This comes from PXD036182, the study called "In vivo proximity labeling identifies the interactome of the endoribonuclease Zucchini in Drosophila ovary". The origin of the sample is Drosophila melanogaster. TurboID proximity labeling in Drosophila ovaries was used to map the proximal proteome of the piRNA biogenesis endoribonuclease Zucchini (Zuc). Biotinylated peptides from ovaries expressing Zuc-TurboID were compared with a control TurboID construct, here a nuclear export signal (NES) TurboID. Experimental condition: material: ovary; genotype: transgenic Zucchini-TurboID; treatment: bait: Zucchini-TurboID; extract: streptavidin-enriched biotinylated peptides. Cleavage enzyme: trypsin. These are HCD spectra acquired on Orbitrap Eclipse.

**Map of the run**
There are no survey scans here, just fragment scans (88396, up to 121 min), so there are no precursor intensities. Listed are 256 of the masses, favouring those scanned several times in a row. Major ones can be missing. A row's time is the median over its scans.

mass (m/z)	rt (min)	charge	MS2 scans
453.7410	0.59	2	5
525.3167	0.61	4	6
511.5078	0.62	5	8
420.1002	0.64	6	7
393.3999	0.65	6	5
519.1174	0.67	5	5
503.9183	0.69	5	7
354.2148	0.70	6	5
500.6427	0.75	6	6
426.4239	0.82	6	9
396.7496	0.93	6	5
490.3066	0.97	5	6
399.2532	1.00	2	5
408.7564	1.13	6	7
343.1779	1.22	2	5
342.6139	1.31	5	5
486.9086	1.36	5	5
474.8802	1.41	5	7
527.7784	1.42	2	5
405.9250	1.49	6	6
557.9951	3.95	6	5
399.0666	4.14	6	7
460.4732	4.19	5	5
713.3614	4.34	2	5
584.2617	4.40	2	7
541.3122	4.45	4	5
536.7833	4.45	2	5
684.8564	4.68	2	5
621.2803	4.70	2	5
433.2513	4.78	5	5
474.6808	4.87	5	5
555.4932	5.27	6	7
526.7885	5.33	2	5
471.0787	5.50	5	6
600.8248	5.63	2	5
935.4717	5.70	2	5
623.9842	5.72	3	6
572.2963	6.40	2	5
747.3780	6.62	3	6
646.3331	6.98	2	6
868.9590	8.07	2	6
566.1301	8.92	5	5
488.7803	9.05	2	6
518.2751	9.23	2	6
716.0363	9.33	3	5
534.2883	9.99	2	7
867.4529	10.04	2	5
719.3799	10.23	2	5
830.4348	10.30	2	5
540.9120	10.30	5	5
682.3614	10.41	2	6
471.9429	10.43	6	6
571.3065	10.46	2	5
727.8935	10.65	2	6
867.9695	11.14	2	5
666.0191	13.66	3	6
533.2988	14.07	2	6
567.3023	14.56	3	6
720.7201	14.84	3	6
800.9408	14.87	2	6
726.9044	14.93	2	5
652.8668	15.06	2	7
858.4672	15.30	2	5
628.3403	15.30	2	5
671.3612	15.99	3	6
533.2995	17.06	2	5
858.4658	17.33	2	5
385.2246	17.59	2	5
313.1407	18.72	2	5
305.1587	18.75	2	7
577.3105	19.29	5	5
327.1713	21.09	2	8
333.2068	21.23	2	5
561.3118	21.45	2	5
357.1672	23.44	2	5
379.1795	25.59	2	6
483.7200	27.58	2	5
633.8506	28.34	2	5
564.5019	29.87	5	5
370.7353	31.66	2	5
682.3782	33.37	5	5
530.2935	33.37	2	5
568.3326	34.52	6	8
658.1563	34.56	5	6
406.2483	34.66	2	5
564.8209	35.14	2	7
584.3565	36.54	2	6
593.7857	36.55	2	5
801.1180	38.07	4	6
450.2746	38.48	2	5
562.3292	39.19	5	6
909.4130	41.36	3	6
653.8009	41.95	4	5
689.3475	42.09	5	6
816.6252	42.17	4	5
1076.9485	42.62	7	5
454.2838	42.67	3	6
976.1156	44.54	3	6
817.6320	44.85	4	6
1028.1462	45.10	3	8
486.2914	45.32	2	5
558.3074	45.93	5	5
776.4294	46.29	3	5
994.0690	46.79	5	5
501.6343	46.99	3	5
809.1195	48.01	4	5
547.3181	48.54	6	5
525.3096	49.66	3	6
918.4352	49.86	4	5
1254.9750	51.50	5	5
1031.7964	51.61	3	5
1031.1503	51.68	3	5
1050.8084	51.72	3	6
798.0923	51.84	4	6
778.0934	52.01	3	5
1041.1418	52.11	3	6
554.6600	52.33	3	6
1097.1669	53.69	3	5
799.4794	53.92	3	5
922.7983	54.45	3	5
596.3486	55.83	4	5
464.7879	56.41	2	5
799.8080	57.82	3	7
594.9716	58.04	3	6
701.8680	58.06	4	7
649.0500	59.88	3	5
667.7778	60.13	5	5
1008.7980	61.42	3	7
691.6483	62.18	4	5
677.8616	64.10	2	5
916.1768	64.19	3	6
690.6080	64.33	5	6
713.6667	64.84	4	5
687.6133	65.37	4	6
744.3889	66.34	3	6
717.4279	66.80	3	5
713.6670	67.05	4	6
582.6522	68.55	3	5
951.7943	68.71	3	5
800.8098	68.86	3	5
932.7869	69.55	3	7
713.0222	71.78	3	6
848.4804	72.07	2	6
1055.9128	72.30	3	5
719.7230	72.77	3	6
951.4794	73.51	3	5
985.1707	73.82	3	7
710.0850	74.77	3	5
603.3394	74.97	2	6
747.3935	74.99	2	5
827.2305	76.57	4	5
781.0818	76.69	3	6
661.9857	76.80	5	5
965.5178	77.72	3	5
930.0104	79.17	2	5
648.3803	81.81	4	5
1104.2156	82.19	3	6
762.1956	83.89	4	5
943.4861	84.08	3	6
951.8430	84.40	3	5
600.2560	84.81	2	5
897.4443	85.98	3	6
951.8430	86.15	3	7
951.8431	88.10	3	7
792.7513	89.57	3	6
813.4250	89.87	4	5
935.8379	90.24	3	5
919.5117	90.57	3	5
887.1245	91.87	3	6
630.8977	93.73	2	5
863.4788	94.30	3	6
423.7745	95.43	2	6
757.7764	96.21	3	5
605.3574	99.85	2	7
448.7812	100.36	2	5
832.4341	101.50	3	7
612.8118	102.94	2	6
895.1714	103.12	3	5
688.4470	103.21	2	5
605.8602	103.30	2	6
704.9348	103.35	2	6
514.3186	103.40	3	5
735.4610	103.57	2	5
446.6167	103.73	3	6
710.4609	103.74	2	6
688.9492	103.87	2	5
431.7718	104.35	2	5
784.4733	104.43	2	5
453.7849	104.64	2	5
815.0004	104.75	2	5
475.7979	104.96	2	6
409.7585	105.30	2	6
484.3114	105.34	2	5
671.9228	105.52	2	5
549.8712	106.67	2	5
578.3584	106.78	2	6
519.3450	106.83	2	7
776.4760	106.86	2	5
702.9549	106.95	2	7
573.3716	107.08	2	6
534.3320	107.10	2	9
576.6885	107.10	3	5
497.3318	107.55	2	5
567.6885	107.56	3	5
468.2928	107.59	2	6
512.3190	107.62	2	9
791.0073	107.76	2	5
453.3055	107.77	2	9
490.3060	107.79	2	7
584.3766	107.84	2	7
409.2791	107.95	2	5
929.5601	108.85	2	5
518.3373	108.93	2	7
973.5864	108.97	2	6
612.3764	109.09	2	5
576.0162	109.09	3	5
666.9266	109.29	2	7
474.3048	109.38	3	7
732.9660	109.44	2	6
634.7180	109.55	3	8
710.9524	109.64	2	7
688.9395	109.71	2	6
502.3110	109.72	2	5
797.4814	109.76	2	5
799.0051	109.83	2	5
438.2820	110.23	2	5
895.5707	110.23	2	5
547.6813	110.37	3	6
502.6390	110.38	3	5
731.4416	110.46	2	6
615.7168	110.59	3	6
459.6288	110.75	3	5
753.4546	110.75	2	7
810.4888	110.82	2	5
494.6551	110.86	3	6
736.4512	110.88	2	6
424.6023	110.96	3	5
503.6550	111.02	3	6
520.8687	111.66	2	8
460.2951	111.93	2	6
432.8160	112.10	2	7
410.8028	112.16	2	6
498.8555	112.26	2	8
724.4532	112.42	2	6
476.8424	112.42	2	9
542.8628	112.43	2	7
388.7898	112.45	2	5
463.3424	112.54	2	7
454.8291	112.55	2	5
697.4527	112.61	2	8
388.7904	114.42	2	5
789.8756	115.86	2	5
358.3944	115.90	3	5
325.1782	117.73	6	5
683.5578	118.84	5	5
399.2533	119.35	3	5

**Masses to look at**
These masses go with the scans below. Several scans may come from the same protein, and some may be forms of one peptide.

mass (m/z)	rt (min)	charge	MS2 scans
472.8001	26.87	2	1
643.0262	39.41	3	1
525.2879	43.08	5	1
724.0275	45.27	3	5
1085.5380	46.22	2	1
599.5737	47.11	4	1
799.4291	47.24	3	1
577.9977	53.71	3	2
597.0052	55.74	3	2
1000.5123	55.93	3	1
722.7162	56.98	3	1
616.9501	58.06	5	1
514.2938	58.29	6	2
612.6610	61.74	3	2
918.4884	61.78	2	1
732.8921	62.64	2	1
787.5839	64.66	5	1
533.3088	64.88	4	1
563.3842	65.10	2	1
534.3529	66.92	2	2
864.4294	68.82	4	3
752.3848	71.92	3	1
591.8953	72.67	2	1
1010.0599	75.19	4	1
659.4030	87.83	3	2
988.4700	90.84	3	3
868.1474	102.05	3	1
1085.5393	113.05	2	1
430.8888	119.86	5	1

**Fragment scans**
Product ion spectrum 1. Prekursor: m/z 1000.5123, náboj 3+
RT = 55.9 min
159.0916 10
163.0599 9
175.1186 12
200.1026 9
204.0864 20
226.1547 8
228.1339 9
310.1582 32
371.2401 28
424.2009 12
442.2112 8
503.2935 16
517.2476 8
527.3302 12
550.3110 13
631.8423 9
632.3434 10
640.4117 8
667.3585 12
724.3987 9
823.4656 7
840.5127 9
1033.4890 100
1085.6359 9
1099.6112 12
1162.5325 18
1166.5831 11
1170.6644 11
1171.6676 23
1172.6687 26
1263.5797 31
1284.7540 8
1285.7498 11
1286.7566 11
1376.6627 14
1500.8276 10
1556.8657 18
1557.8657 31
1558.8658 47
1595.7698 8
Explained peaks: y1 = 175.1186 | y5 = 503.2935 | y11 = 1033.4890 | y11 2+ = 517.2476 | y12 = 1162.5325 | y13 = 1263.5797 | y14 = 1376.6627 | b10 = 1099.6112 | b10 2+ = 550.3110 | b11 2+ = 631.8423 | b12 2+ = 667.3585 | b11 2+ isotope = 632.3434
Assignment: YLPKVAAEQVYAAFALTEPSSGSDAGSIR at M+1
Match probability: 0.90
Source protein: Very long-chain specific acyl-CoA dehydrogenase, mitochondrial (CG7461-RB, C9QPI7)

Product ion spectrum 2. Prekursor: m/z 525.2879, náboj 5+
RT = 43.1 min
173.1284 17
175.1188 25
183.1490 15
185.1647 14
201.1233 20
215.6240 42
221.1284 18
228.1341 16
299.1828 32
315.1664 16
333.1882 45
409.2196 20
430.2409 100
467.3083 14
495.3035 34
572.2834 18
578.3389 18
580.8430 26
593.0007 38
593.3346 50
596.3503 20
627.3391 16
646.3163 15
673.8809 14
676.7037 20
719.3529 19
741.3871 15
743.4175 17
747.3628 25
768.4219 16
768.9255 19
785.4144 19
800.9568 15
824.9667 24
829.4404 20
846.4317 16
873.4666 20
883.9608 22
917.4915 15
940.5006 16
Explained peaks: y1 = 175.1188 | y3 = 333.1882 | y4 = 430.2409 | y4 2+ = 215.6240 | y6 = 646.3163 | y7 = 747.3628 | y8 = 846.4317 | y16 2+ = 883.9608 | y17 2+ = 940.5006 | y17 3+ = 627.3391 | b3 = 299.1828 | b5 = 495.3035 | b6 = 596.3503 | b7 = 743.4175 | b11 2+ = 593.3346 | b14 2+ = 768.4219 | b15 2+ = 824.9667 | b16 3+ = 593.0007 | b6-H2O = 578.3389 | a5 = 467.3083 | internal VT-CO = 173.1284 | internal VT = 201.1233 | internal QV = 228.1341 | b14 2+ isotope = 768.9255
Assignment: ARAPVTFLSELRGHLQVTSEPGTR
Match probability: 0.99
Source protein: Not1, isoform H (Not1, A0A0B4LEZ3)

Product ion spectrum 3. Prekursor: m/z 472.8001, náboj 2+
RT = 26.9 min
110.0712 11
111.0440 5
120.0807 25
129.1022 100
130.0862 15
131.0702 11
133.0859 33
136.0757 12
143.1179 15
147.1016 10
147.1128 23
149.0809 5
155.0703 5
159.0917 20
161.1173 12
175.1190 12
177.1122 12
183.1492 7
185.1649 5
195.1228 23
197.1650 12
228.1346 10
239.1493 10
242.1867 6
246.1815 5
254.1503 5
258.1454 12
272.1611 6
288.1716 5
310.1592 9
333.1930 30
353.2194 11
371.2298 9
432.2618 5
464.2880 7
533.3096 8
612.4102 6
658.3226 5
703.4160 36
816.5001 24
Explained peaks: y1 = 147.1128 | y2 = 333.1930 | y3 = 432.2618 | y4 = 533.3096 | y6 = 703.4160 | y7 = 816.5001 | b2 = 242.1867 | b6 = 612.4102 | y1-H2O = 129.1022 | y1-NH3 = 130.0862 | parent-NH3 2+ = 464.2880 | internal GIT-H2O = 254.1503 | internal GIT = 272.1611 | internal GITV = 371.2298 | imm. W = 159.0917
Assignment: KLGITVWK
Match probability: 0.99
Source protein: Uncharacterized protein, isoform O (BcDNA:RH27395, A0A0B4K897)

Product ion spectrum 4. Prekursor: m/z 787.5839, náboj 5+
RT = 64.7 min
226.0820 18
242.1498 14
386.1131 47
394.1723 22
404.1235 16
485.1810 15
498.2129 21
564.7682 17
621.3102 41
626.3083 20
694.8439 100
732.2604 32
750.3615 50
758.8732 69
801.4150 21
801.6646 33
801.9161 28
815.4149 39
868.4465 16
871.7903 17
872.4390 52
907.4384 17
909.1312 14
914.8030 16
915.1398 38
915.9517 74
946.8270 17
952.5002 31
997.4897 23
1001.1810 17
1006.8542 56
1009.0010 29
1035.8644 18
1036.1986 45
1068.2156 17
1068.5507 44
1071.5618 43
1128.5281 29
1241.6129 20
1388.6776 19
Explained peaks: y3 = 498.2129 | y4 = 626.3083 | y6 = 868.4465 | y7 = 997.4897 | y8 = 1128.5281 | y8 2+ = 564.7682 | y9 = 1241.6129 | y9 2+ = 621.3102 | y10 = 1388.6776 | y10 2+ = 694.8439 | y11 2+ = 758.8732 | y12 2+ = 815.4149 | y13 2+ = 872.4390 | y14 2+ = 915.9517 | y16 2+ = 1009.0010 | y21 3+ = 871.7903 | y22 3+ = 914.8030 | y23 3+ = 952.5002 | y24 3+ = 1006.8542 | y25 3+ = 1035.8644 | y26 3+ = 1068.2156 | b3 = 404.1235 | b6 = 732.2604 | y11-NH3 2+ = 750.3615 | y14-NH3 2+ = 907.4384 | b2-H2O = 226.0820 | b3-H2O = 386.1131 | b4-H2O = 485.1810 | internal LQ = 242.1498 | y22 3+ isotope = 915.1398 | y25 3+ isotope = 1036.1986 | y26 3+ isotope = 1068.5507
Assignment: ENC[Carbamidomethyl]VDNPSYIEIRDVLSVSNLQFLMENKKYC[Carbamidomethyl]R
Match probability: 0.99
Source protein: Signal recognition particle 19 kDa protein (Srp19, P49963)

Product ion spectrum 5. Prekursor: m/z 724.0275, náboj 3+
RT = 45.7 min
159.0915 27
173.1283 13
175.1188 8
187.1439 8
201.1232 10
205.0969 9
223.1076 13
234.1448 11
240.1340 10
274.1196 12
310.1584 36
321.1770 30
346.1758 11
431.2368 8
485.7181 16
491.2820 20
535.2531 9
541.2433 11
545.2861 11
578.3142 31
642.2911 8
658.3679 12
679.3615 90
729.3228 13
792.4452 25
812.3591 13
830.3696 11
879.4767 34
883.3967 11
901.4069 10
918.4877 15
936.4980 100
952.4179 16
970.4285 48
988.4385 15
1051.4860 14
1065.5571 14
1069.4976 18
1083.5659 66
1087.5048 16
Explained peaks: y2 = 234.1448 | y3 = 321.1770 | y5 = 491.2820 | y6 = 578.3142 | y7 = 679.3615 | y8 = 792.4452 | y9 = 879.4767 | y10 = 936.4980 | y11 = 1083.5659 | b5 = 729.3228 | b6 = 830.3696 | b7 = 901.4069 | b8 = 988.4385 | b9 = 1087.5048 | y9-H2O 2+ = 431.2368 | y10-H2O = 918.4877 | y11-H2O = 1065.5571 | b6-H2O = 812.3591 | b7-H2O = 883.3967 | b8-H2O = 970.4285 | b8-H2O 2+ = 485.7181 | b9-H2O = 1069.4976 | b9-H2O 2+ = 535.2531 | internal SI-CO = 173.1283 | internal SI = 201.1232 | internal FG = 205.0969 | internal GEK[Biotin] = 541.2433 | internal TGEK[Biotin] = 642.2911
Assignment: STGEK[Biotin]TASVFGSITSGISSK
Match probability: 0.80
Runners-up: something else (0.20)
Source protein: Uncharacterized protein, isoform O (BcDNA:RH27395, A0A0B4K897), if the peptide is right

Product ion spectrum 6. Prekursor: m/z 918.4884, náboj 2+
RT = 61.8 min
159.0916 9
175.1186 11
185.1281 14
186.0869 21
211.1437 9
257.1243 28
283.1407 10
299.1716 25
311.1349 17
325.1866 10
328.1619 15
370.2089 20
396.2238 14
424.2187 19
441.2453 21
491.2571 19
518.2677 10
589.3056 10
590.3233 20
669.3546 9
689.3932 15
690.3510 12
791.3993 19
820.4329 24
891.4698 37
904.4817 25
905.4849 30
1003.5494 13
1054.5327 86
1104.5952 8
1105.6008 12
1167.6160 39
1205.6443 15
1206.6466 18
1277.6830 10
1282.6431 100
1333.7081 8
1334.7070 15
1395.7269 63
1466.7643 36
Explained peaks: y1 = 175.1186 | y4 = 491.2571 | y5 = 590.3233 | y6 = 689.3932 | y7 = 820.4329 | y8 = 891.4698 | y9 = 1054.5327 | y10 = 1167.6160 | y11 = 1282.6431 | y12 = 1395.7269 | y13 = 1466.7643 | b2 = 185.1281 | b3 = 299.1716 | b4 = 370.2089 | b5 = 441.2453 | b7 = 669.3546 | b5-NH3 = 424.2187 | internal AN = 186.0869 | internal ANA = 257.1243 | internal ANAA = 328.1619
Assignment: LANAAIDIYAMVVTQSR
Match probability: 0.99
Source protein: Very long-chain specific acyl-CoA dehydrogenase, mitochondrial (CG7461-RB, C9QPI7)
Likely co-fragmented peptide: GHWLGVAGGTVGLAAAGATTVLTTATNAGR/3 at m/z 917.82, with y5 = 518.2677 | y6 = 589.3056 | y7 = 690.3510 | y8 = 791.3993 | y9 = 904.4817 | y10 = 1003.5494 | y11 = 1104.5952 | b13 = 1205.6443 | y14 = 1333.7081

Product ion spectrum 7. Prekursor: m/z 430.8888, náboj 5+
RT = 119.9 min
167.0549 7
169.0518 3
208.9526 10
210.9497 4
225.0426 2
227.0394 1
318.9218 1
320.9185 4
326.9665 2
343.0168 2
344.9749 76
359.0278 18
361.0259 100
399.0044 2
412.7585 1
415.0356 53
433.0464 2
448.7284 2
Explained peaks: nothing assigned
Assignment: none found

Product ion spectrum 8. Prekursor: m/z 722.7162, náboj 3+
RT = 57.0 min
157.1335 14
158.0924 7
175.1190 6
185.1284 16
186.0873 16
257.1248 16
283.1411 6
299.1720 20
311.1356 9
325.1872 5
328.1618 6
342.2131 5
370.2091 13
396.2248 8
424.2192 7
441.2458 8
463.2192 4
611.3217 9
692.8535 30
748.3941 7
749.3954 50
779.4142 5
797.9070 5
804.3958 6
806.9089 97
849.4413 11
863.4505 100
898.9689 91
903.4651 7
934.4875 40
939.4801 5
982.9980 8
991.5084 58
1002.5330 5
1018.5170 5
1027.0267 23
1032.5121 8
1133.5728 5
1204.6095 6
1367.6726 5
Against scan 6, this peptide measures about 330.16 Da heavier. The peaks in common include scan 6's b2, b3, b4, b5 and y1.
Explained peaks: y1 = 175.1190 | y11 2+ = 611.3217 | y12 2+ = 692.8535 | y13 2+ = 749.3954 | y14 2+ = 806.9089 | y15 2+ = 863.4505 | y16 2+ = 898.9689 | y17 2+ = 934.4875 | y18 2+ = 991.5084 | y19 2+ = 1027.0267 | b2 = 185.1284 | b3 = 299.1720 | b4 = 370.2091 | b5 = 441.2458 | y1-NH3 = 158.0924 | y7-NH3 = 804.3958 | y8-NH3 = 903.4651 | y9-NH3 = 1002.5330 | y10-NH3 = 1133.5728 | y11-NH3 = 1204.6095 | y12-NH3 = 1367.6726 | y14-H2O 2+ = 797.9070 | y18-NH3 2+ = 982.9980 | y19-NH3 2+ = 1018.5170 | b5-NH3 = 424.2192 | a2 = 157.1335 | a4 = 342.2131 | internal AN = 186.0873 | internal ANA = 257.1248 | internal ANAA = 328.1618 | internal DIYA = 463.2192
Assignment: LANAAIDIYAMVVTQSRSSR
Match probability: 0.99
Source protein: Very long-chain specific acyl-CoA dehydrogenase, mitochondrial (CG7461-RB, C9QPI7)

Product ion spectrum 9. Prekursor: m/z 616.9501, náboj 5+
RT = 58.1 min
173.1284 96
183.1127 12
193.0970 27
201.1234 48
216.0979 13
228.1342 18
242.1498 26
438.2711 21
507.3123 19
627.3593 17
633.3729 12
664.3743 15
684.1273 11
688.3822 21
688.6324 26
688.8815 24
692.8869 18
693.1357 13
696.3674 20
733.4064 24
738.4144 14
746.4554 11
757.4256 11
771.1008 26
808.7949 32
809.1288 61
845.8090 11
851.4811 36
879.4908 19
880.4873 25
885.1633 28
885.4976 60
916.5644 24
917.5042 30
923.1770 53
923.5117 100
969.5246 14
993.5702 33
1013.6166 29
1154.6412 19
Explained peaks: y4 = 438.2711 | y8 = 969.5246 | y10 = 1154.6412 | y11 2+ = 627.3593 | y19 3+ = 733.4064 | y20 3+ = 771.1008 | y21 3+ = 808.7949 | y22 3+ = 851.4811 | y23 3+ = 885.1633 | y24 3+ = 923.1770 | b2 = 201.1234 | b2-H2O = 183.1127 | a2 = 173.1284 | y21 3+ isotope = 809.1288 | y23 3+ isotope = 885.4976 | y24 3+ isotope = 923.5117
Assignment: LSINTQLLARVDMLMKVGKNNFRPPPK
Match probability: 0.90
Source protein: Probable dimethyladenosine transferase (CG11837, Q9VAQ5)

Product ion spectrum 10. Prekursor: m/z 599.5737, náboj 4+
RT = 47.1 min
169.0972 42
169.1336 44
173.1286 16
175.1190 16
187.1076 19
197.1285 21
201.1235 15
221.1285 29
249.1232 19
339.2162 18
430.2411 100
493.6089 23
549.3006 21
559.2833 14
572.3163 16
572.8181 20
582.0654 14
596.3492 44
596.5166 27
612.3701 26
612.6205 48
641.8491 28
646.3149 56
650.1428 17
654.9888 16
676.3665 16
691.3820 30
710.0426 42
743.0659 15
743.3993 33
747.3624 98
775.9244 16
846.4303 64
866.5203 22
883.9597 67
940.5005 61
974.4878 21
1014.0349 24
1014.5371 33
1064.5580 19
Relative to scan 2, this peptide measures about 227.14 Da lighter. Shared peaks include scan 2's y1, y4, y6, y7, y8, y16 2+ and y17 2+.
Explained peaks: y1 = 175.1190 | y4 = 430.2411 | y5 = 559.2833 | y6 = 646.3149 | y7 = 747.3624 | y8 = 846.4303 | y9 = 974.4878 | y14 2+ = 775.9244 | y16 2+ = 883.9597 | y17 2+ = 940.5005 | y18 2+ = 1014.0349 | y18 3+ = 676.3665 | y19 2+ = 1064.5580 | y19 3+ = 710.0426 | y20 3+ = 743.0659 | b2 = 169.0972 | b10-NH3 2+ = 549.3006 | internal PV-CO = 169.1336 | internal VT-CO = 173.1286 | internal PV = 197.1285 | internal VT = 201.1235 | internal TF-CO = 221.1285 | internal TF = 249.1232 | y20 3+ isotope = 743.3993 | y18 2+ isotope = 1014.5371
Assignment: APVTFLSELRGHLQVTSEPGTR
Match probability: 0.99
Source protein: Not1, isoform H (Not1, A0A0B4LEZ3)

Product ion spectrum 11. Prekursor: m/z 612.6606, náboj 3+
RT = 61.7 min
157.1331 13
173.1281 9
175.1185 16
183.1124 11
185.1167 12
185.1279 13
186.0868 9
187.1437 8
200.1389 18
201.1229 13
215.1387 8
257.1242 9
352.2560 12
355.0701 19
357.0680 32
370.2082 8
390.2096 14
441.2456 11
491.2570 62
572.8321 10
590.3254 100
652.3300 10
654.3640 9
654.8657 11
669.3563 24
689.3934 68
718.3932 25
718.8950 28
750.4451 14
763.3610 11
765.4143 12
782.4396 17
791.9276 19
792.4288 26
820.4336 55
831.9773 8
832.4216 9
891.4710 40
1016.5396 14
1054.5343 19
The same neutral mass as scan 6, at another charge and at about the same time. The peaks in common include scan 6's b7, y1, y4, y5, y6, y7, y8 and y9.
Explained peaks: y1 = 175.1185 | y3 = 390.2096 | y4 = 491.2570 | y5 = 590.3254 | y6 = 689.3934 | y7 = 820.4336 | y8 = 891.4710 | y9 = 1054.5343 | b2 = 185.1279 | b4 = 370.2082 | b5 = 441.2456 | b7 = 669.3563 | b8 = 782.4396 | b10 = 1016.5396 | b7-NH3 = 652.3300 | b8-NH3 = 765.4143 | a2 = 157.1331 | internal VT-CO = 173.1281 | internal VT-H2O = 183.1124 | internal AN = 186.0868 | internal VT = 201.1229 | internal ANA = 257.1242
Assignment: LANAAIDIYAMVVTQSR
Match probability: 0.99
Source protein: Very long-chain specific acyl-CoA dehydrogenase, mitochondrial (CG7461-RB, C9QPI7)

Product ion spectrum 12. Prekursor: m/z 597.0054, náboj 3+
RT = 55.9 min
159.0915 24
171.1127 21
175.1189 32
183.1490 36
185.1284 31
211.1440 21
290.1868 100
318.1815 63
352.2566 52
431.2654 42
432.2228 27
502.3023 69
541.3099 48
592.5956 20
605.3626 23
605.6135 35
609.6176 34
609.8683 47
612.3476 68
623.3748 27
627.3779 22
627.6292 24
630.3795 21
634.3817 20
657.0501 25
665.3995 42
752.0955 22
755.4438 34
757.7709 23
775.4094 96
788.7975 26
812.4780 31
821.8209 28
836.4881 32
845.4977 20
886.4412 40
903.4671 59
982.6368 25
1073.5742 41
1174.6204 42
Explained peaks: y5 = 541.3099 | y6 = 612.3476 | y7 = 775.4094 | y8 = 903.4671 | y10 = 1073.5742 | y11 = 1174.6204 | b1 = 171.1127 | b2 = 318.1815 | b3 = 431.2654 | b4 = 502.3023 | y8-NH3 = 886.4412 | b7-H2O = 755.4438 | a2 = 290.1868 | internal IA = 185.1284
Assignment: [Carbamidomethyl]-LFIALTGIQYAGSHLK
Match probability: 0.90
Source protein: Very long-chain specific acyl-CoA dehydrogenase, mitochondrial (CG7461-RB, C9QPI7)

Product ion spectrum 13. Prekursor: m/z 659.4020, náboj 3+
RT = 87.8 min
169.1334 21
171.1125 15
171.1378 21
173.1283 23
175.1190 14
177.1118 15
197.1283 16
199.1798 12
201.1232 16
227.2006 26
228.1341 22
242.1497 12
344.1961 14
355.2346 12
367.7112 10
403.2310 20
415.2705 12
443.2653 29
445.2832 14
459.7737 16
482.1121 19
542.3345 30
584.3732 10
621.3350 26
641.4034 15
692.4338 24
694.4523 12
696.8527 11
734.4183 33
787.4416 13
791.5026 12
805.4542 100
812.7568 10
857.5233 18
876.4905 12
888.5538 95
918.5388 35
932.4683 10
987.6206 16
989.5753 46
Explained peaks: y6 = 692.4338 | y7 = 791.5026 | y8 = 888.5538 | y9 = 987.6206 | b6 = 621.3350 | b7 = 734.4183 | b7 2+ = 367.7112 | b8 = 805.4542 | b8 2+ = 403.2310 | b9 = 918.5388 | b9 2+ = 459.7737 | b10 = 989.5753 | b8-H2O = 787.4416 | internal VP-CO = 169.1334 | internal LG = 171.1125 | internal VT-CO = 173.1283 | internal VP = 197.1283 | internal VT = 201.1232 | internal GLA = 242.1497 | internal PVF = 344.1961 | internal LGLA = 355.2346 | internal VPVF = 443.2653 | internal VFVV = 445.2832 | internal PVFVV = 542.3345 | internal PVFVVV = 641.4034
Assignment: EHLGLALALAVPVFVVVTK
Match probability: 0.90
Source protein: GTP-binding protein 1 (Gtpbp1, Q8MS03)

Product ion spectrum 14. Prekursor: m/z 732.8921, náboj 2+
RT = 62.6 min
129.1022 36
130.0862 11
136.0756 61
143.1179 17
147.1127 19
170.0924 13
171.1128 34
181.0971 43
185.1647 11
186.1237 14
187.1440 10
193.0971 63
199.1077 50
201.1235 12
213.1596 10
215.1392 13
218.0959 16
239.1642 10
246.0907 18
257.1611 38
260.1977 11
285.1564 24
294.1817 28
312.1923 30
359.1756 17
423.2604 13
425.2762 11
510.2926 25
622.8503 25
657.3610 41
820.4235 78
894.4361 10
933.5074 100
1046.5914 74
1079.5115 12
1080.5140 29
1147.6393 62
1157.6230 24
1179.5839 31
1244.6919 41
Explained peaks: y1 = 147.1127 | y2 = 260.1977 | y3 = 423.2604 | y4 = 510.2926 | y5 = 657.3610 | y6 = 820.4235 | y7 = 933.5074 | y8 = 1046.5914 | y9 = 1147.6393 | y10 = 1244.6919 | y10 2+ = 622.8503 | y1-H2O = 129.1022 | y1-NH3 = 130.0862 | a2 = 193.0971 | internal PT-CO = 171.1128 | internal PT-H2O = 181.0971 | internal TI-CO = 187.1440 | internal PT = 199.1077 | internal TI = 215.1392 | internal PTI-H2O = 294.1817 | internal PTI = 312.1923 | internal PTIL = 425.2762 | imm. Y = 136.0756
Assignment: GYPTILYFSYLK
Match probability: 0.99
Source protein: SD08104p (CG9302, Q960C0)

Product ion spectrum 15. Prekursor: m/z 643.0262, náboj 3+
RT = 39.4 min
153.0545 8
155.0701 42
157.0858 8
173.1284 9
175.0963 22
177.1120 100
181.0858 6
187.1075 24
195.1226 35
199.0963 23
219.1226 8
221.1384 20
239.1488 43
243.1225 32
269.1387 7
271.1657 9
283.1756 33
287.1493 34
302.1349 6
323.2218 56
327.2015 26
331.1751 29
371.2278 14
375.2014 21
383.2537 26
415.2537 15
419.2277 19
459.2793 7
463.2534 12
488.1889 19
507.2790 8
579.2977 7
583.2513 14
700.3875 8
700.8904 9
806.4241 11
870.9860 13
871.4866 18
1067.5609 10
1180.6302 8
Explained peaks: y2 = 187.1075 | y3 = 302.1349 | y16 2+ = 871.4866 | b9 2+ = 459.2793 | b13 2+ = 700.3875 | b16 2+ = 870.9860 | b13 2+ isotope = 700.8904
Assignment: KGVYILAATNRPDIIDPA
Match probability: 0.70
Runners-up: something else (0.30)
Source protein: Smallminded, isoform A (smid, Q9VS62), if the peptide is right

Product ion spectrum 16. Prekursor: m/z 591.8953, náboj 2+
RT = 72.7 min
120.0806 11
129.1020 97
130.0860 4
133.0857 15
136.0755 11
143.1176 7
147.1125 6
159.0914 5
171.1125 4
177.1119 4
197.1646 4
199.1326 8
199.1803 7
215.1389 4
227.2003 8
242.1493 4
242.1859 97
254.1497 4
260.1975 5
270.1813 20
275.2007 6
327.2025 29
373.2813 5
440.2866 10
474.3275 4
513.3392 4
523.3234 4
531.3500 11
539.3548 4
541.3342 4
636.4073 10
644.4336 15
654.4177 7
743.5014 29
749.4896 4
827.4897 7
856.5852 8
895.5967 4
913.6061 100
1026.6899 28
Explained peaks: y1 = 147.1125 | y2 = 260.1975 | y3 = 373.2813 | y4 = 474.3275 | y5 = 531.3500 | y6 = 644.4336 | y7 = 743.5014 | y8 = 856.5852 | y9 = 913.6061 | y10 = 1026.6899 | b2 = 270.1813 | b3 = 327.2025 | b4 = 440.2866 | b5 = 539.3548 | y1-NH3 = 130.0860 | y5-H2O = 513.3392 | y9-H2O = 895.5967 | a1 = 129.1020 | a2 = 242.1859 | internal LG-CO = 143.1176 | internal LG = 171.1125 | internal TL = 215.1389
Assignment: [Carbamidomethyl]-VLGIVLGTLIK
Match probability: 0.80
Runners-up: something else (0.20)
Source protein: Not1, isoform H (Not1, A0A0B4LEZ3), if the peptide is right

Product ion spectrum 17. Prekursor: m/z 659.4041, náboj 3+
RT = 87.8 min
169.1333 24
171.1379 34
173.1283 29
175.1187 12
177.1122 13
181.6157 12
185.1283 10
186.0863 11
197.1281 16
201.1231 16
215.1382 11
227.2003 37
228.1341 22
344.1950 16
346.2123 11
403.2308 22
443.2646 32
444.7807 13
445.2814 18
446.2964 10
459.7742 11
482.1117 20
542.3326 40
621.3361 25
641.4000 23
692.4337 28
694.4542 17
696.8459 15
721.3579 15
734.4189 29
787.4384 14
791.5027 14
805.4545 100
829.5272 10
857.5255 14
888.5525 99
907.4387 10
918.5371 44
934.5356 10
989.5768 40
The same precursor as scan 13 and at about the same time. Recurring here: scan 13's b8, b8 2+, b9, b9 2+, b10, y6, y7 and y8.
Explained peaks: y4 = 446.2964 | y6 = 692.4337 | y7 = 791.5027 | y8 = 888.5525 | y8 2+ = 444.7807 | b6 = 621.3361 | b7 = 734.4189 | b8 = 805.4545 | b8 2+ = 403.2308 | b9 = 918.5371 | b9 2+ = 459.7742 | b10 = 989.5768 | y4-NH3 2+ = 215.1382 | b8-H2O = 787.4384 | internal VP-CO = 169.1333 | internal VT-CO = 173.1283 | internal LA = 185.1283 | internal VP = 197.1281 | internal VT = 201.1231 | internal PVF = 344.1950 | internal VFV = 346.2123 | internal VPVF = 443.2646 | internal VFVV = 445.2814 | internal PVFVV = 542.3326 | internal PVFVVV = 641.4000
Assignment: EHLGLALALAVPVFVVVTK
Match probability: 0.99
Source protein: GTP-binding protein 1 (Gtpbp1, Q8MS03)

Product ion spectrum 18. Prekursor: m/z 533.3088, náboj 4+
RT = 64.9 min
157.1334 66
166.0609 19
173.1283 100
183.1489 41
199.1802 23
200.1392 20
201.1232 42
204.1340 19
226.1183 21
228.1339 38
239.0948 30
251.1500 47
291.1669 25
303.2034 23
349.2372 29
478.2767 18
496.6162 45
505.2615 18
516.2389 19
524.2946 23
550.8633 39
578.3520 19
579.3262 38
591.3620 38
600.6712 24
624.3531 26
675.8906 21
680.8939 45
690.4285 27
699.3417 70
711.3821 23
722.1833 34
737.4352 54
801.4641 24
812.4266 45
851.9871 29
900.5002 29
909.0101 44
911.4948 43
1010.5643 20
Explained peaks: y2 = 204.1340 | y3 = 303.2034 | y11 2+ = 624.3531 | y12 2+ = 680.8939 | y13 2+ = 737.4352 | y14 2+ = 801.4641 | y15 2+ = 851.9871 | y16 2+ = 909.0101 | b2 = 201.1232 | y16-NH3 2+ = 900.5002 | a2 = 173.1283
Assignment: LSINTQLLARVDMLMKVGK
Match probability: 0.99
Source protein: Probable dimethyladenosine transferase (CG11837, Q9VAQ5)

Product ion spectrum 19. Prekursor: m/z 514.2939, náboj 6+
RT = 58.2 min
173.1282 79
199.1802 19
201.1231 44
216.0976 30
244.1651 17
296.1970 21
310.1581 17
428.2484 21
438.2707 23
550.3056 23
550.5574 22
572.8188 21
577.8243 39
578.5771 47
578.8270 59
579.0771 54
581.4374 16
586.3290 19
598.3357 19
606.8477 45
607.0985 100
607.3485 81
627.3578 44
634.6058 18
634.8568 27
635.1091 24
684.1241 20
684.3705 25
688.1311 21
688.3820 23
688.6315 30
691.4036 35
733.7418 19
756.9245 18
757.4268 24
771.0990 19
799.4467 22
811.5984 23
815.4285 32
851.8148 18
The same neutral mass as scan 9, at another charge and at about the same time. Recurring here: that scan's b2, y4, y11 2+ and y20 3+.
Explained peaks: y2 = 244.1651 | y4 = 438.2707 | y10 2+ = 577.8243 | y11 2+ = 627.3578 | y12 2+ = 691.4036 | y13 2+ = 756.9245 | y15 3+ = 586.3290 | y20 3+ = 771.0990 | b2 = 201.1231 | b4 = 428.2484 | b3-H2O = 296.1970 | a2 = 173.1282 | y13 2+ isotope = 757.4268
Assignment: LSINTQLLARVDMLMKVGKNNFRPPPK
Match probability: 0.90
Source protein: Probable dimethyladenosine transferase (CG11837, Q9VAQ5)

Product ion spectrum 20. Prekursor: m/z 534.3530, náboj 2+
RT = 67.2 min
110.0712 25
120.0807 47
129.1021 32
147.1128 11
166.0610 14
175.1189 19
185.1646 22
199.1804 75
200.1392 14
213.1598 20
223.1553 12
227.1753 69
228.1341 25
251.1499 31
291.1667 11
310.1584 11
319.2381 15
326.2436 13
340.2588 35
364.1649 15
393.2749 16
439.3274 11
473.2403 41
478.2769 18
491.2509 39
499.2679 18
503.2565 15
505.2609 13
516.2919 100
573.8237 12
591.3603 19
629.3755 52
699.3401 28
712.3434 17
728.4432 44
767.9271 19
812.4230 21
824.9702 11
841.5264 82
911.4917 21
Explained peaks: y1 = 175.1189 | y4 = 516.2919 | y5 = 629.3755 | y6 = 728.4432 | y7 = 841.5264 | b2 = 227.1753 | b3 = 340.2588 | b4 = 439.3274 | y4-NH3 = 499.2679 | a2 = 199.1804 | internal LV-CO = 185.1646 | internal LV = 213.1598 | internal ILV = 326.2436 | imm. F = 120.0807
Assignment: LILVIPPFR
Match probability: 0.99
Source protein: Chitinase domain-containing protein 1 (CG8460-RA, Q95RR3)

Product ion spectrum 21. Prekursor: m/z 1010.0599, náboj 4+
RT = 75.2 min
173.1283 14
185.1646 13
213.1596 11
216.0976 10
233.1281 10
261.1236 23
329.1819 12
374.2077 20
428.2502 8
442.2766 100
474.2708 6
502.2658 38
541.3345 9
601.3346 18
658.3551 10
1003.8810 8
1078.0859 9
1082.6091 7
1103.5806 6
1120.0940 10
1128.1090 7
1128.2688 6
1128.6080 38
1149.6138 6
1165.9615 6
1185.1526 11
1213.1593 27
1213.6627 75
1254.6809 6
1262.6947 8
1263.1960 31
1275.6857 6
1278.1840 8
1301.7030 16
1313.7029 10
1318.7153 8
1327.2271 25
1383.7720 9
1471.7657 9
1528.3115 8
Explained peaks: y4 = 442.2766 | y21 2+ = 1082.6091 | y32 3+ = 1128.2688 | y33 3+ = 1165.9615 | b2 = 213.1596 | b4 = 428.2502 | b5 = 541.3345 | b23-NH3 2+ = 1213.1593 | a2 = 185.1646 | internal SQL = 329.1819 | y32 3+ isotope = 1128.6080 | b23-NH3 2+ isotope = 1213.6627
Assignment: IVSQLISSLDNLKANEFGQSVVVIAATTRPDVLDPGLR at M+1
Match probability: 0.55
Runners-up: something else (0.45)
Source protein: Smallminded, isoform A (smid, Q9VS62), if the peptide is right

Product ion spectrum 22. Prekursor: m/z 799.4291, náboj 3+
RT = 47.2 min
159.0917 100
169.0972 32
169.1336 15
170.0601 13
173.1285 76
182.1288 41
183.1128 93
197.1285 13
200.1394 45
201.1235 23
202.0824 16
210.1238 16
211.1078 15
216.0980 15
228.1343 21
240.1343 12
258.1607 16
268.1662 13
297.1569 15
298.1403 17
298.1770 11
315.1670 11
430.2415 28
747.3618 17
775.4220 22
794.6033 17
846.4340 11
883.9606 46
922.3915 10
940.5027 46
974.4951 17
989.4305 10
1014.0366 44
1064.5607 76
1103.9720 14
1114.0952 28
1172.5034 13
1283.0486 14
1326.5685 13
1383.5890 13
Explained peaks: y4 = 430.2415 | y7 = 747.3618 | y8 = 846.4340 | y9 = 974.4951 | y16 2+ = 883.9606 | y17 2+ = 940.5027 | y18 2+ = 1014.0366 | y19 2+ = 1064.5607 | y20 2+ = 1114.0952 | b2 = 169.0972 | b3 = 268.1662 | b14 2+ = 775.4220 | internal PVT = 298.1770
Assignment: APVTFLSELRGHLQVTSEPGTR at M+1
Match probability: 0.90
Source protein: Not1, isoform H (Not1, A0A0B4LEZ3)

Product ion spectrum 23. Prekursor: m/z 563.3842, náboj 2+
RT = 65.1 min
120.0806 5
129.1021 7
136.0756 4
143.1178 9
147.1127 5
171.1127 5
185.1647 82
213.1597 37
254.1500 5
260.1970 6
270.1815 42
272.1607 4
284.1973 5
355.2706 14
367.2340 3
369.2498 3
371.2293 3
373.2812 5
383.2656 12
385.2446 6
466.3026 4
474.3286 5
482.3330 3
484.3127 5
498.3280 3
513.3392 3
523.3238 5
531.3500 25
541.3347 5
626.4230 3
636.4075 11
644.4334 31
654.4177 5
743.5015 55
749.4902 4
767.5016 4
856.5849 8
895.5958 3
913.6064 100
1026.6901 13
Explained peaks: y1 = 147.1127 | y2 = 260.1970 | y3 = 373.2812 | y4 = 474.3286 | y5 = 531.3500 | y6 = 644.4334 | y7 = 743.5015 | y8 = 856.5849 | y9 = 913.6064 | y10 = 1026.6901 | b2 = 213.1597 | b3 = 270.1815 | b4 = 383.2656 | b5 = 482.3330 | y1-H2O = 129.1021 | y3-H2O = 355.2706 | y5-H2O = 513.3392 | y6-H2O = 626.4230 | y9-H2O = 895.5958 | a2 = 185.1647 | internal LG-CO = 143.1178 | internal LG = 171.1127 | internal LGT-H2O = 254.1500 | internal LGT = 272.1607 | internal LGI = 284.1973 | internal VLGT = 371.2293 | internal LGTL = 385.2446
Assignment: VLGIVLGTLIK
Match probability: 0.99
Source protein: Not1, isoform H (Not1, A0A0B4LEZ3)

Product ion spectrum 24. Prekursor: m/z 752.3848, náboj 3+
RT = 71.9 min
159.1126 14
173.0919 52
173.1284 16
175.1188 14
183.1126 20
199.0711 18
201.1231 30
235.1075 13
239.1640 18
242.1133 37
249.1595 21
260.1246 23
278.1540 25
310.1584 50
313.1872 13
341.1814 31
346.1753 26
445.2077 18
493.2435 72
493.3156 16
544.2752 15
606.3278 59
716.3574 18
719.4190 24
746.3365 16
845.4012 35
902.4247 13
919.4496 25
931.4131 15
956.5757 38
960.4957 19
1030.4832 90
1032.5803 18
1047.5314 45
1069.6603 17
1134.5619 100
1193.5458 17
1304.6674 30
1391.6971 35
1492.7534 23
Explained peaks: y2 = 278.1540 | y4 = 493.2435 | y5 = 606.3278 | y6 = 960.4957 | y7 = 1047.5314 | y8 = 1134.5619 | y10 = 1304.6674 | y11 = 1391.6971 | y12 = 1492.7534 | b2 = 173.0919 | b3 = 260.1246 | b3-H2O = 242.1133 | b4-H2O = 341.1814 | internal SI-CO = 173.1284 | internal SI-H2O = 183.1126 | internal SI = 201.1231
Assignment: TASVFGSITSGISSK[Biotin]LSQMK
Match probability: 0.90
Source protein: Uncharacterized protein, isoform O (BcDNA:RH27395, A0A0B4K897)

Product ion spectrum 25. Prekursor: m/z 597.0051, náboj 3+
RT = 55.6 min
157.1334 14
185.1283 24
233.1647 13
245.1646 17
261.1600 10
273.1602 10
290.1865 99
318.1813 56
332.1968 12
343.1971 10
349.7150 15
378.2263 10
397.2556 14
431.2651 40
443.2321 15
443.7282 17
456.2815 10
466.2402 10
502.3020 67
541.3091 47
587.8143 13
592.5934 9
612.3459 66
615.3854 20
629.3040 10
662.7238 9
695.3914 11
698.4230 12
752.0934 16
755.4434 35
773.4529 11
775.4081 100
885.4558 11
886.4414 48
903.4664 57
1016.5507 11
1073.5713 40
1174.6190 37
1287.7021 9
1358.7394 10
Same precursor as scan 12 and at about the same time. The peaks in common include that scan's b3, b4, y5, y6, y7, y8, y10 and y11.
Explained peaks: y3 = 397.2556 | y5 = 541.3091 | y6 = 612.3459 | y7 = 775.4081 | y8 = 903.4664 | y9 = 1016.5507 | y10 = 1073.5713 | y11 = 1174.6190 | y11 2+ = 587.8143 | y12 = 1287.7021 | y13 = 1358.7394 | b2 = 318.1813 | b3 = 431.2651 | b4 = 502.3020 | b5 = 615.3854 | b7 = 773.4529 | y8-H2O = 885.4558 | y8-NH3 = 886.4414 | y8-H2O 2+ = 443.2321 | y8-NH3 2+ = 443.7282 | b6-H2O = 698.4230 | b7-H2O = 755.4434 | a2 = 290.1865 | internal IA-CO = 157.1334 | internal IA = 185.1283 | internal FI-CO = 233.1647 | internal FI = 261.1600 | internal FIA = 332.1968 | internal ALTG = 343.1971
Assignment: [Carbamidomethyl]-LFIALTGIQYAGSHLK
Match probability: 0.75
Runners-up: something else (0.25)
Source protein: Very long-chain specific acyl-CoA dehydrogenase, mitochondrial (CG7461-RB, C9QPI7), if the peptide is right

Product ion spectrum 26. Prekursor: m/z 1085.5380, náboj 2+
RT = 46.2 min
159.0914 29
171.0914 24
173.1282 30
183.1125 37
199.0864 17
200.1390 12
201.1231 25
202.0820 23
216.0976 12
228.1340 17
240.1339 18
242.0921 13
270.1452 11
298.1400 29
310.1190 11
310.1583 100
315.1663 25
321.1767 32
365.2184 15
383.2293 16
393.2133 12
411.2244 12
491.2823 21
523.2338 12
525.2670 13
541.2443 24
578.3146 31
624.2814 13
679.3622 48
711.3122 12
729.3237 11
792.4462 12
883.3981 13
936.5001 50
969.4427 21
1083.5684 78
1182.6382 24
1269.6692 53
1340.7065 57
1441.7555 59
Explained peaks: y3 = 321.1767 | y5 = 491.2823 | y6 = 578.3146 | y7 = 679.3622 | y8 = 792.4462 | y10 = 936.5001 | y11 = 1083.5684 | y12 = 1182.6382 | y13 = 1269.6692 | y14 = 1340.7065 | y15 = 1441.7555 | b5 = 729.3237 | b5-H2O = 711.3122 | b7-H2O = 883.3981 | internal SI-CO = 173.1282 | internal SI-H2O = 183.1125 | internal SI = 201.1231 | internal GEK[Biotin]-H2O = 523.2338 | internal GEK[Biotin] = 541.2443
Assignment: STGEK[Biotin]TASVFGSITSGISSK
Match probability: 0.90
Source protein: Uncharacterized protein, isoform O (BcDNA:RH27395, A0A0B4K897)

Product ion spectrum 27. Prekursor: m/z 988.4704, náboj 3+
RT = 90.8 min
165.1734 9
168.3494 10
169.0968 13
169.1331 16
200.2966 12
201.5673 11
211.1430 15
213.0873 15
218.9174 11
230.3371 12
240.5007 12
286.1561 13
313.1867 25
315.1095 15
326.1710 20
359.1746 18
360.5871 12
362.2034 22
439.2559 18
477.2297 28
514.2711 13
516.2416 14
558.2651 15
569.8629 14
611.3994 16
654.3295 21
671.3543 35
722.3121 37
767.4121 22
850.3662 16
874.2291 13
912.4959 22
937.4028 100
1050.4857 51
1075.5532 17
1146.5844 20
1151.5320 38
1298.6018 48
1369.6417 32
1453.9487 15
Explained peaks: y4 = 362.2034 | y5 = 477.2297 | y7 = 722.3121 | y8 = 850.3662 | y9 = 937.4028 | y10 = 1050.4857 | y11 = 1151.5320 | y12 = 1298.6018 | y13 = 1369.6417 | b3 = 313.1867 | b5 = 558.2651 | b6 = 671.3543 | b8 = 912.4959 | b9 = 1075.5532 | b10 = 1146.5844 | b6-NH3 = 654.3295 | b7-NH3 = 767.4121 | internal MNI = 359.1746
Assignment: LAQMNILQYATESMAFTISQNMDAGSK
Match probability: 0.99
Source protein: Very long-chain specific acyl-CoA dehydrogenase, mitochondrial (CG7461-RB, C9QPI7)

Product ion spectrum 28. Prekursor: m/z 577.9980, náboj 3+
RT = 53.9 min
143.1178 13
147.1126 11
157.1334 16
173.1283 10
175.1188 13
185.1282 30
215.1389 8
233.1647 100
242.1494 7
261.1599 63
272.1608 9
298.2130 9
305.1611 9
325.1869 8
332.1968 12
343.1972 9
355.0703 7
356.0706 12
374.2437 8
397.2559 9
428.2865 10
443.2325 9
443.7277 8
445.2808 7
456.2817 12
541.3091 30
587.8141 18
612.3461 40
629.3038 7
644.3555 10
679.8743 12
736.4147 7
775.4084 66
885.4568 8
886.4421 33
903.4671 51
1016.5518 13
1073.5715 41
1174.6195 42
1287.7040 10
Against scan 12, this peptide measures about 57.02 Da lighter. The peaks in common include that scan's y5, y6, y7, y8, y10 and y11. Moved by the same mass: that scan's b2 to 261.1599, b3 to 374.2437, b4 to 445.2808.
Explained peaks: y1 = 147.1126 | y3 = 397.2559 | y5 = 541.3091 | y6 = 612.3461 | y7 = 775.4084 | y8 = 903.4671 | y9 = 1016.5518 | y10 = 1073.5715 | y11 = 1174.6195 | y11 2+ = 587.8141 | y12 = 1287.7040 | y12 2+ = 644.3555 | y13 2+ = 679.8743 | y14 2+ = 736.4147 | b2 = 261.1599 | b3 = 374.2437 | b4 = 445.2808 | y8-H2O = 885.4568 | y8-NH3 = 886.4421 | y8-H2O 2+ = 443.2325 | y8-NH3 2+ = 443.7277 | a2 = 233.1647 | internal IA-CO = 157.1334 | internal IA = 185.1282 | internal LT = 215.1389 | internal IQ = 242.1494 | internal LTG = 272.1608 | internal IAL = 298.2130 | internal FIA = 332.1968 | internal ALTG = 343.1972
Assignment: LFIALTGIQYAGSHLK
Match probability: 0.99
Source protein: Very long-chain specific acyl-CoA dehydrogenase, mitochondrial (CG7461-RB, C9QPI7)

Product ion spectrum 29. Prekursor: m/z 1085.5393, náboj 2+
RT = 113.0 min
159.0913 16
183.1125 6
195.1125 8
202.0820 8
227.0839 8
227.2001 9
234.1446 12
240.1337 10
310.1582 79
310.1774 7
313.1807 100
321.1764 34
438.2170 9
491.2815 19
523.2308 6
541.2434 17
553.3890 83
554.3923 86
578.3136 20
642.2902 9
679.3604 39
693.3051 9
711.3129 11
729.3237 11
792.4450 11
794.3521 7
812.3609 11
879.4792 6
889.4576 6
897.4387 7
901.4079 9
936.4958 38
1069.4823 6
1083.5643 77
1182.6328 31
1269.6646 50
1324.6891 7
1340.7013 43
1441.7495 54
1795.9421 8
The same precursor as scan 26, but 67 min later. Recurring here: that scan's y7, y8, y10, y11, y12, y13, y14 and y15.
Explained peaks: y2 = 234.1446 | y3 = 321.1764 | y5 = 491.2815 | y6 = 578.3136 | y7 = 679.3604 | y8 = 792.4450 | y9 = 879.4792 | y10 = 936.4958 | y11 = 1083.5643 | y12 = 1182.6328 | y13 = 1269.6646 | y14 = 1340.7013 | y15 = 1441.7495 | b5 = 729.3237 | b7 = 901.4079 | y16-H2O 2+ = 889.4576 | b5-H2O = 711.3129 | b6-H2O = 812.3609 | internal GEK[Biotin]-H2O = 523.2308 | internal GEK[Biotin] = 541.2434 | internal TGEK[Biotin] = 642.2902
Assignment: STGEK[Biotin]TASVFGSITSGISSK
Match probability: 0.90
Source protein: Uncharacterized protein, isoform O (BcDNA:RH27395, A0A0B4K897)

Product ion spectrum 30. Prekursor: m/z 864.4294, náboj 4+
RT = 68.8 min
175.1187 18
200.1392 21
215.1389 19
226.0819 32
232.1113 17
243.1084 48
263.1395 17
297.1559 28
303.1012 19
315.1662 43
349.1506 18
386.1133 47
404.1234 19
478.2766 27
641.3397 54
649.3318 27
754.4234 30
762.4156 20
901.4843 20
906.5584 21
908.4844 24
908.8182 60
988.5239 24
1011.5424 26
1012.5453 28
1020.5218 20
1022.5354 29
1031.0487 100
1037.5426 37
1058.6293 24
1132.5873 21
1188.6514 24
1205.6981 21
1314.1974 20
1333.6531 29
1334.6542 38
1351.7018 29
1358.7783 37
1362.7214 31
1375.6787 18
Compared with scan 4, this peptide measures about 479.19 Da lighter. The peaks in common include that scan's b3. Moved by the same mass, divided by the ion's charge: that scan's y8 to 649.3318 (y5 here), y9 to 762.4156 (y6 here), y26 3+ to 908.4844 (y23 3+ here).
Explained peaks: y5 = 649.3318 | y6 = 762.4156 | y8 = 1037.5426 | y11 = 1351.7018 | y20 2+ = 1188.6514 | y23 3+ = 908.4844 | b3 = 404.1234 | y8-NH3 = 1020.5218 | b2-H2O = 226.0819 | b3-H2O = 386.1133 | internal SNL-H2O = 297.1559 | internal SNL = 315.1662 | y23 3+ isotope = 908.8182
Assignment: ENC[Carbamidomethyl]VDNPSYIEIRDVLSVSNLQFLMENKK
Match probability: 0.90
Source protein: Signal recognition particle 19 kDa protein (Srp19, P49963)
Likely co-fragmented peptide: GGQVYSIPLGGMLTRESC[Carbamidomethyl]TIGGSGSSFIYGFVR/4 at m/z 864.18, with y1 = 175.1187 | b3 = 243.1084 | y4 = 478.2766 | y5 = 641.3397 | y6 = 754.4234 | y8 = 988.5239 | y13 = 1333.6531

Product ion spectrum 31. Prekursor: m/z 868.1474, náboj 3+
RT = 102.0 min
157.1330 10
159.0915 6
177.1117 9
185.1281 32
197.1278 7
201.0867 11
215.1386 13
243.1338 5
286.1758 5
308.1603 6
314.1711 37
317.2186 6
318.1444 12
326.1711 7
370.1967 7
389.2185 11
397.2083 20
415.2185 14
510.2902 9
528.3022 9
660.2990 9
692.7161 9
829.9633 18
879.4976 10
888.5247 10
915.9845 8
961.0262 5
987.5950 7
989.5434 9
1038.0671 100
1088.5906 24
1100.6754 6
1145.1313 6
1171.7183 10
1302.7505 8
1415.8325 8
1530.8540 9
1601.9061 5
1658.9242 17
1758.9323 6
Explained peaks: y3 = 317.2186 | y9 = 888.5247 | y10 = 987.5950 | y11 = 1100.6754 | y12 = 1171.7183 | y13 = 1302.7505 | y14 = 1415.8325 | y15 = 1530.8540 | y16 = 1601.9061 | y17 = 1658.9242 | y17 2+ = 829.9633 | y18 2+ = 879.4976 | y19 2+ = 961.0262 | y20 2+ = 989.5434 | y21 2+ = 1038.0671 | y22 2+ = 1088.5906 | y23 2+ = 1145.1313 | b2 = 185.1281 | b3 = 314.1711 | b5 = 528.3022 | b5-H2O = 510.2902 | a2 = 157.1330 | a3 = 286.1758 | internal LT-H2O = 197.1278 | internal AE = 201.0867 | internal LT = 215.1386 | internal EL = 243.1338 | internal PGY = 318.1444 | internal AELT = 415.2185
Assignment: IAELTPGYVGADLMALVSRAASVAVK
Match probability: 0.99
Source protein: Smallminded, isoform A (smid, Q9VS62)

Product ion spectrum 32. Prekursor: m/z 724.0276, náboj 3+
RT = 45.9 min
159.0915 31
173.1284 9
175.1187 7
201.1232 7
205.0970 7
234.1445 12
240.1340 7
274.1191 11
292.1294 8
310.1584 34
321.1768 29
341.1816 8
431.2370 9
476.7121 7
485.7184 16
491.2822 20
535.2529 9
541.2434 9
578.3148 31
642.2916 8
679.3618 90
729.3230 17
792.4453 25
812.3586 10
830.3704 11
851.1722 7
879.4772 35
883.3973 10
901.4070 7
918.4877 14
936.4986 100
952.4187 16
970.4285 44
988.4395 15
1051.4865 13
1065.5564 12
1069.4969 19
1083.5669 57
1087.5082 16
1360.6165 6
Same neutral mass as scan 26, at another charge and at about the same time. Recurring here: scan 26's b5, y3, y5, y6, y7, y8, y10 and y11.
Explained peaks: y2 = 234.1445 | y3 = 321.1768 | y5 = 491.2822 | y6 = 578.3148 | y7 = 679.3618 | y8 = 792.4453 | y9 = 879.4772 | y10 = 936.4986 | y11 = 1083.5669 | b5 = 729.3230 | b6 = 830.3704 | b7 = 901.4070 | b8 = 988.4395 | b9 = 1087.5082 | y9-H2O 2+ = 431.2370 | y10-H2O = 918.4877 | y11-H2O = 1065.5564 | b6-H2O = 812.3586 | b7-H2O = 883.3973 | b8-H2O = 970.4285 | b8-H2O 2+ = 485.7184 | b9-H2O = 1069.4969 | b9-H2O 2+ = 535.2529 | b12-H2O = 1360.6165 | internal SI-CO = 173.1284 | internal SI = 201.1232 | internal FG = 205.0970 | internal FGS-H2O = 274.1191 | internal FGS = 292.1294 | internal GEK[Biotin] = 541.2434 | internal TGEK[Biotin] = 642.2916
Assignment: STGEK[Biotin]TASVFGSITSGISSK
Match probability: 0.80
Runners-up: something else (0.20)
Source protein: Uncharacterized protein, isoform O (BcDNA:RH27395, A0A0B4K897), if the peptide is right

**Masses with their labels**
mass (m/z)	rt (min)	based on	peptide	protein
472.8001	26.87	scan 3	KLGITVWK	Uncharacterized protein, isoform O (A0A0B4K897)
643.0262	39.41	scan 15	KGVYILAATNRPDIIDPA (uncertain)	smid, if the peptide is right
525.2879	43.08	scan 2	ARAPVTFLSELRGHLQVTSEPGTR	Not1
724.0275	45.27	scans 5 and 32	STGEK[Biotin]TASVFGSITSGISSK (uncertain)	Uncharacterized protein, isoform O (A0A0B4K897), if the peptide is right
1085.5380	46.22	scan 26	STGEK[Biotin]TASVFGSITSGISSK	Uncharacterized protein, isoform O (A0A0B4K897)
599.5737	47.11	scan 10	APVTFLSELRGHLQVTSEPGTR	Not1
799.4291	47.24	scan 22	APVTFLSELRGHLQVTSEPGTR at M+1	Not1
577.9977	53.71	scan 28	LFIALTGIQYAGSHLK	Very long-chain specific acyl-CoA dehydrogenase, mitochondrial (C9QPI7)
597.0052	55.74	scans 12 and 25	[Carbamidomethyl]-LFIALTGIQYAGSHLK	Very long-chain specific acyl-CoA dehydrogenase, mitochondrial (C9QPI7)
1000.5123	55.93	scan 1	YLPKVAAEQVYAAFALTEPSSGSDAGSIR at M+1	Very long-chain specific acyl-CoA dehydrogenase, mitochondrial (C9QPI7)
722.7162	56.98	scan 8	LANAAIDIYAMVVTQSRSSR	Very long-chain specific acyl-CoA dehydrogenase, mitochondrial (C9QPI7)
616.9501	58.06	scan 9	LSINTQLLARVDMLMKVGKNNFRPPPK	CG11837
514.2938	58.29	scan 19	LSINTQLLARVDMLMKVGKNNFRPPPK	CG11837
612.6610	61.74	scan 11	LANAAIDIYAMVVTQSR	Very long-chain specific acyl-CoA dehydrogenase, mitochondrial (C9QPI7)
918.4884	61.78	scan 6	LANAAIDIYAMVVTQSR	Very long-chain specific acyl-CoA dehydrogenase, mitochondrial (C9QPI7)
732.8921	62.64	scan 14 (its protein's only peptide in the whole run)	GYPTILYFSYLK	SD08104p (Q960C0) (rests on one peptide)
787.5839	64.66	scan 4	ENC[Carbamidomethyl]VDNPSYIEIRDVLSVSNLQFLMENKKYC[Carbamidomethyl]R	Srp19
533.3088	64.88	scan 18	LSINTQLLARVDMLMKVGK	CG11837
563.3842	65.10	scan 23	VLGIVLGTLIK	Not1
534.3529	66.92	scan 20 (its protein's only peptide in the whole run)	LILVIPPFR	Chitinase domain-containing protein 1 (Q95RR3) (rests on one peptide)
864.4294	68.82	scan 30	ENC[Carbamidomethyl]VDNPSYIEIRDVLSVSNLQFLMENKK	Srp19
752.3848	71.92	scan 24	TASVFGSITSGISSK[Biotin]LSQMK	Uncharacterized protein, isoform O (A0A0B4K897)
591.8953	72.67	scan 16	[Carbamidomethyl]-VLGIVLGTLIK (uncertain)	Not1, if the peptide is right
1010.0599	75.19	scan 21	IVSQLISSLDNLKANEFGQSVVVIAATTRPDVLDPGLR at M+1 (uncertain)	smid, if the peptide is right
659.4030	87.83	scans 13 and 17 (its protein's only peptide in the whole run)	EHLGLALALAVPVFVVVTK	Gtpbp1 (rests on one peptide)
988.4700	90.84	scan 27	LAQMNILQYATESMAFTISQNMDAGSK	Very long-chain specific acyl-CoA dehydrogenase, mitochondrial (C9QPI7)
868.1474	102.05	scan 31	IAELTPGYVGADLMALVSRAASVAVK	smid
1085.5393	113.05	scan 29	STGEK[Biotin]TASVFGSITSGISSK	Uncharacterized protein, isoform O (A0A0B4K897)
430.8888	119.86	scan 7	unknown	-

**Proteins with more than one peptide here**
- Scans 1, 6, 8, 11, 12, 27 and 28: 5 peptides of Very long-chain specific acyl-CoA dehydrogenase, mitochondrial (CG7461-RB, C9QPI7). These scans cover residues 191-219, 373-399, 460-475 and 557-576 of its 644 residues. Scan 25 may belong here too.
- Scans 2, 10, 22 and 23: 3 peptides of Not1, isoform H (Not1, A0A0B4LEZ3). These scans cover residues 2090-2100 and 2311-2334 of its 2511 residues. Scan 16 may belong here too.
- Scans 3, 24, 26 and 29: 3 peptides of Uncharacterized protein, isoform O (BcDNA:RH27395, A0A0B4K897). These scans cover residues 221-228 and 276-300 of its 369 residues. Scans 5 and 32 may belong here too.
- Scans 4 and 30: 2 peptides of Signal recognition particle 19 kDa protein (Srp19, P49963). These scans cover residues 46-77 of its 160 residues.
- Scans 9, 18 and 19: 2 peptides of Probable dimethyladenosine transferase (CG11837, Q9VAQ5). These scans cover residues 168-194 of its 306 residues.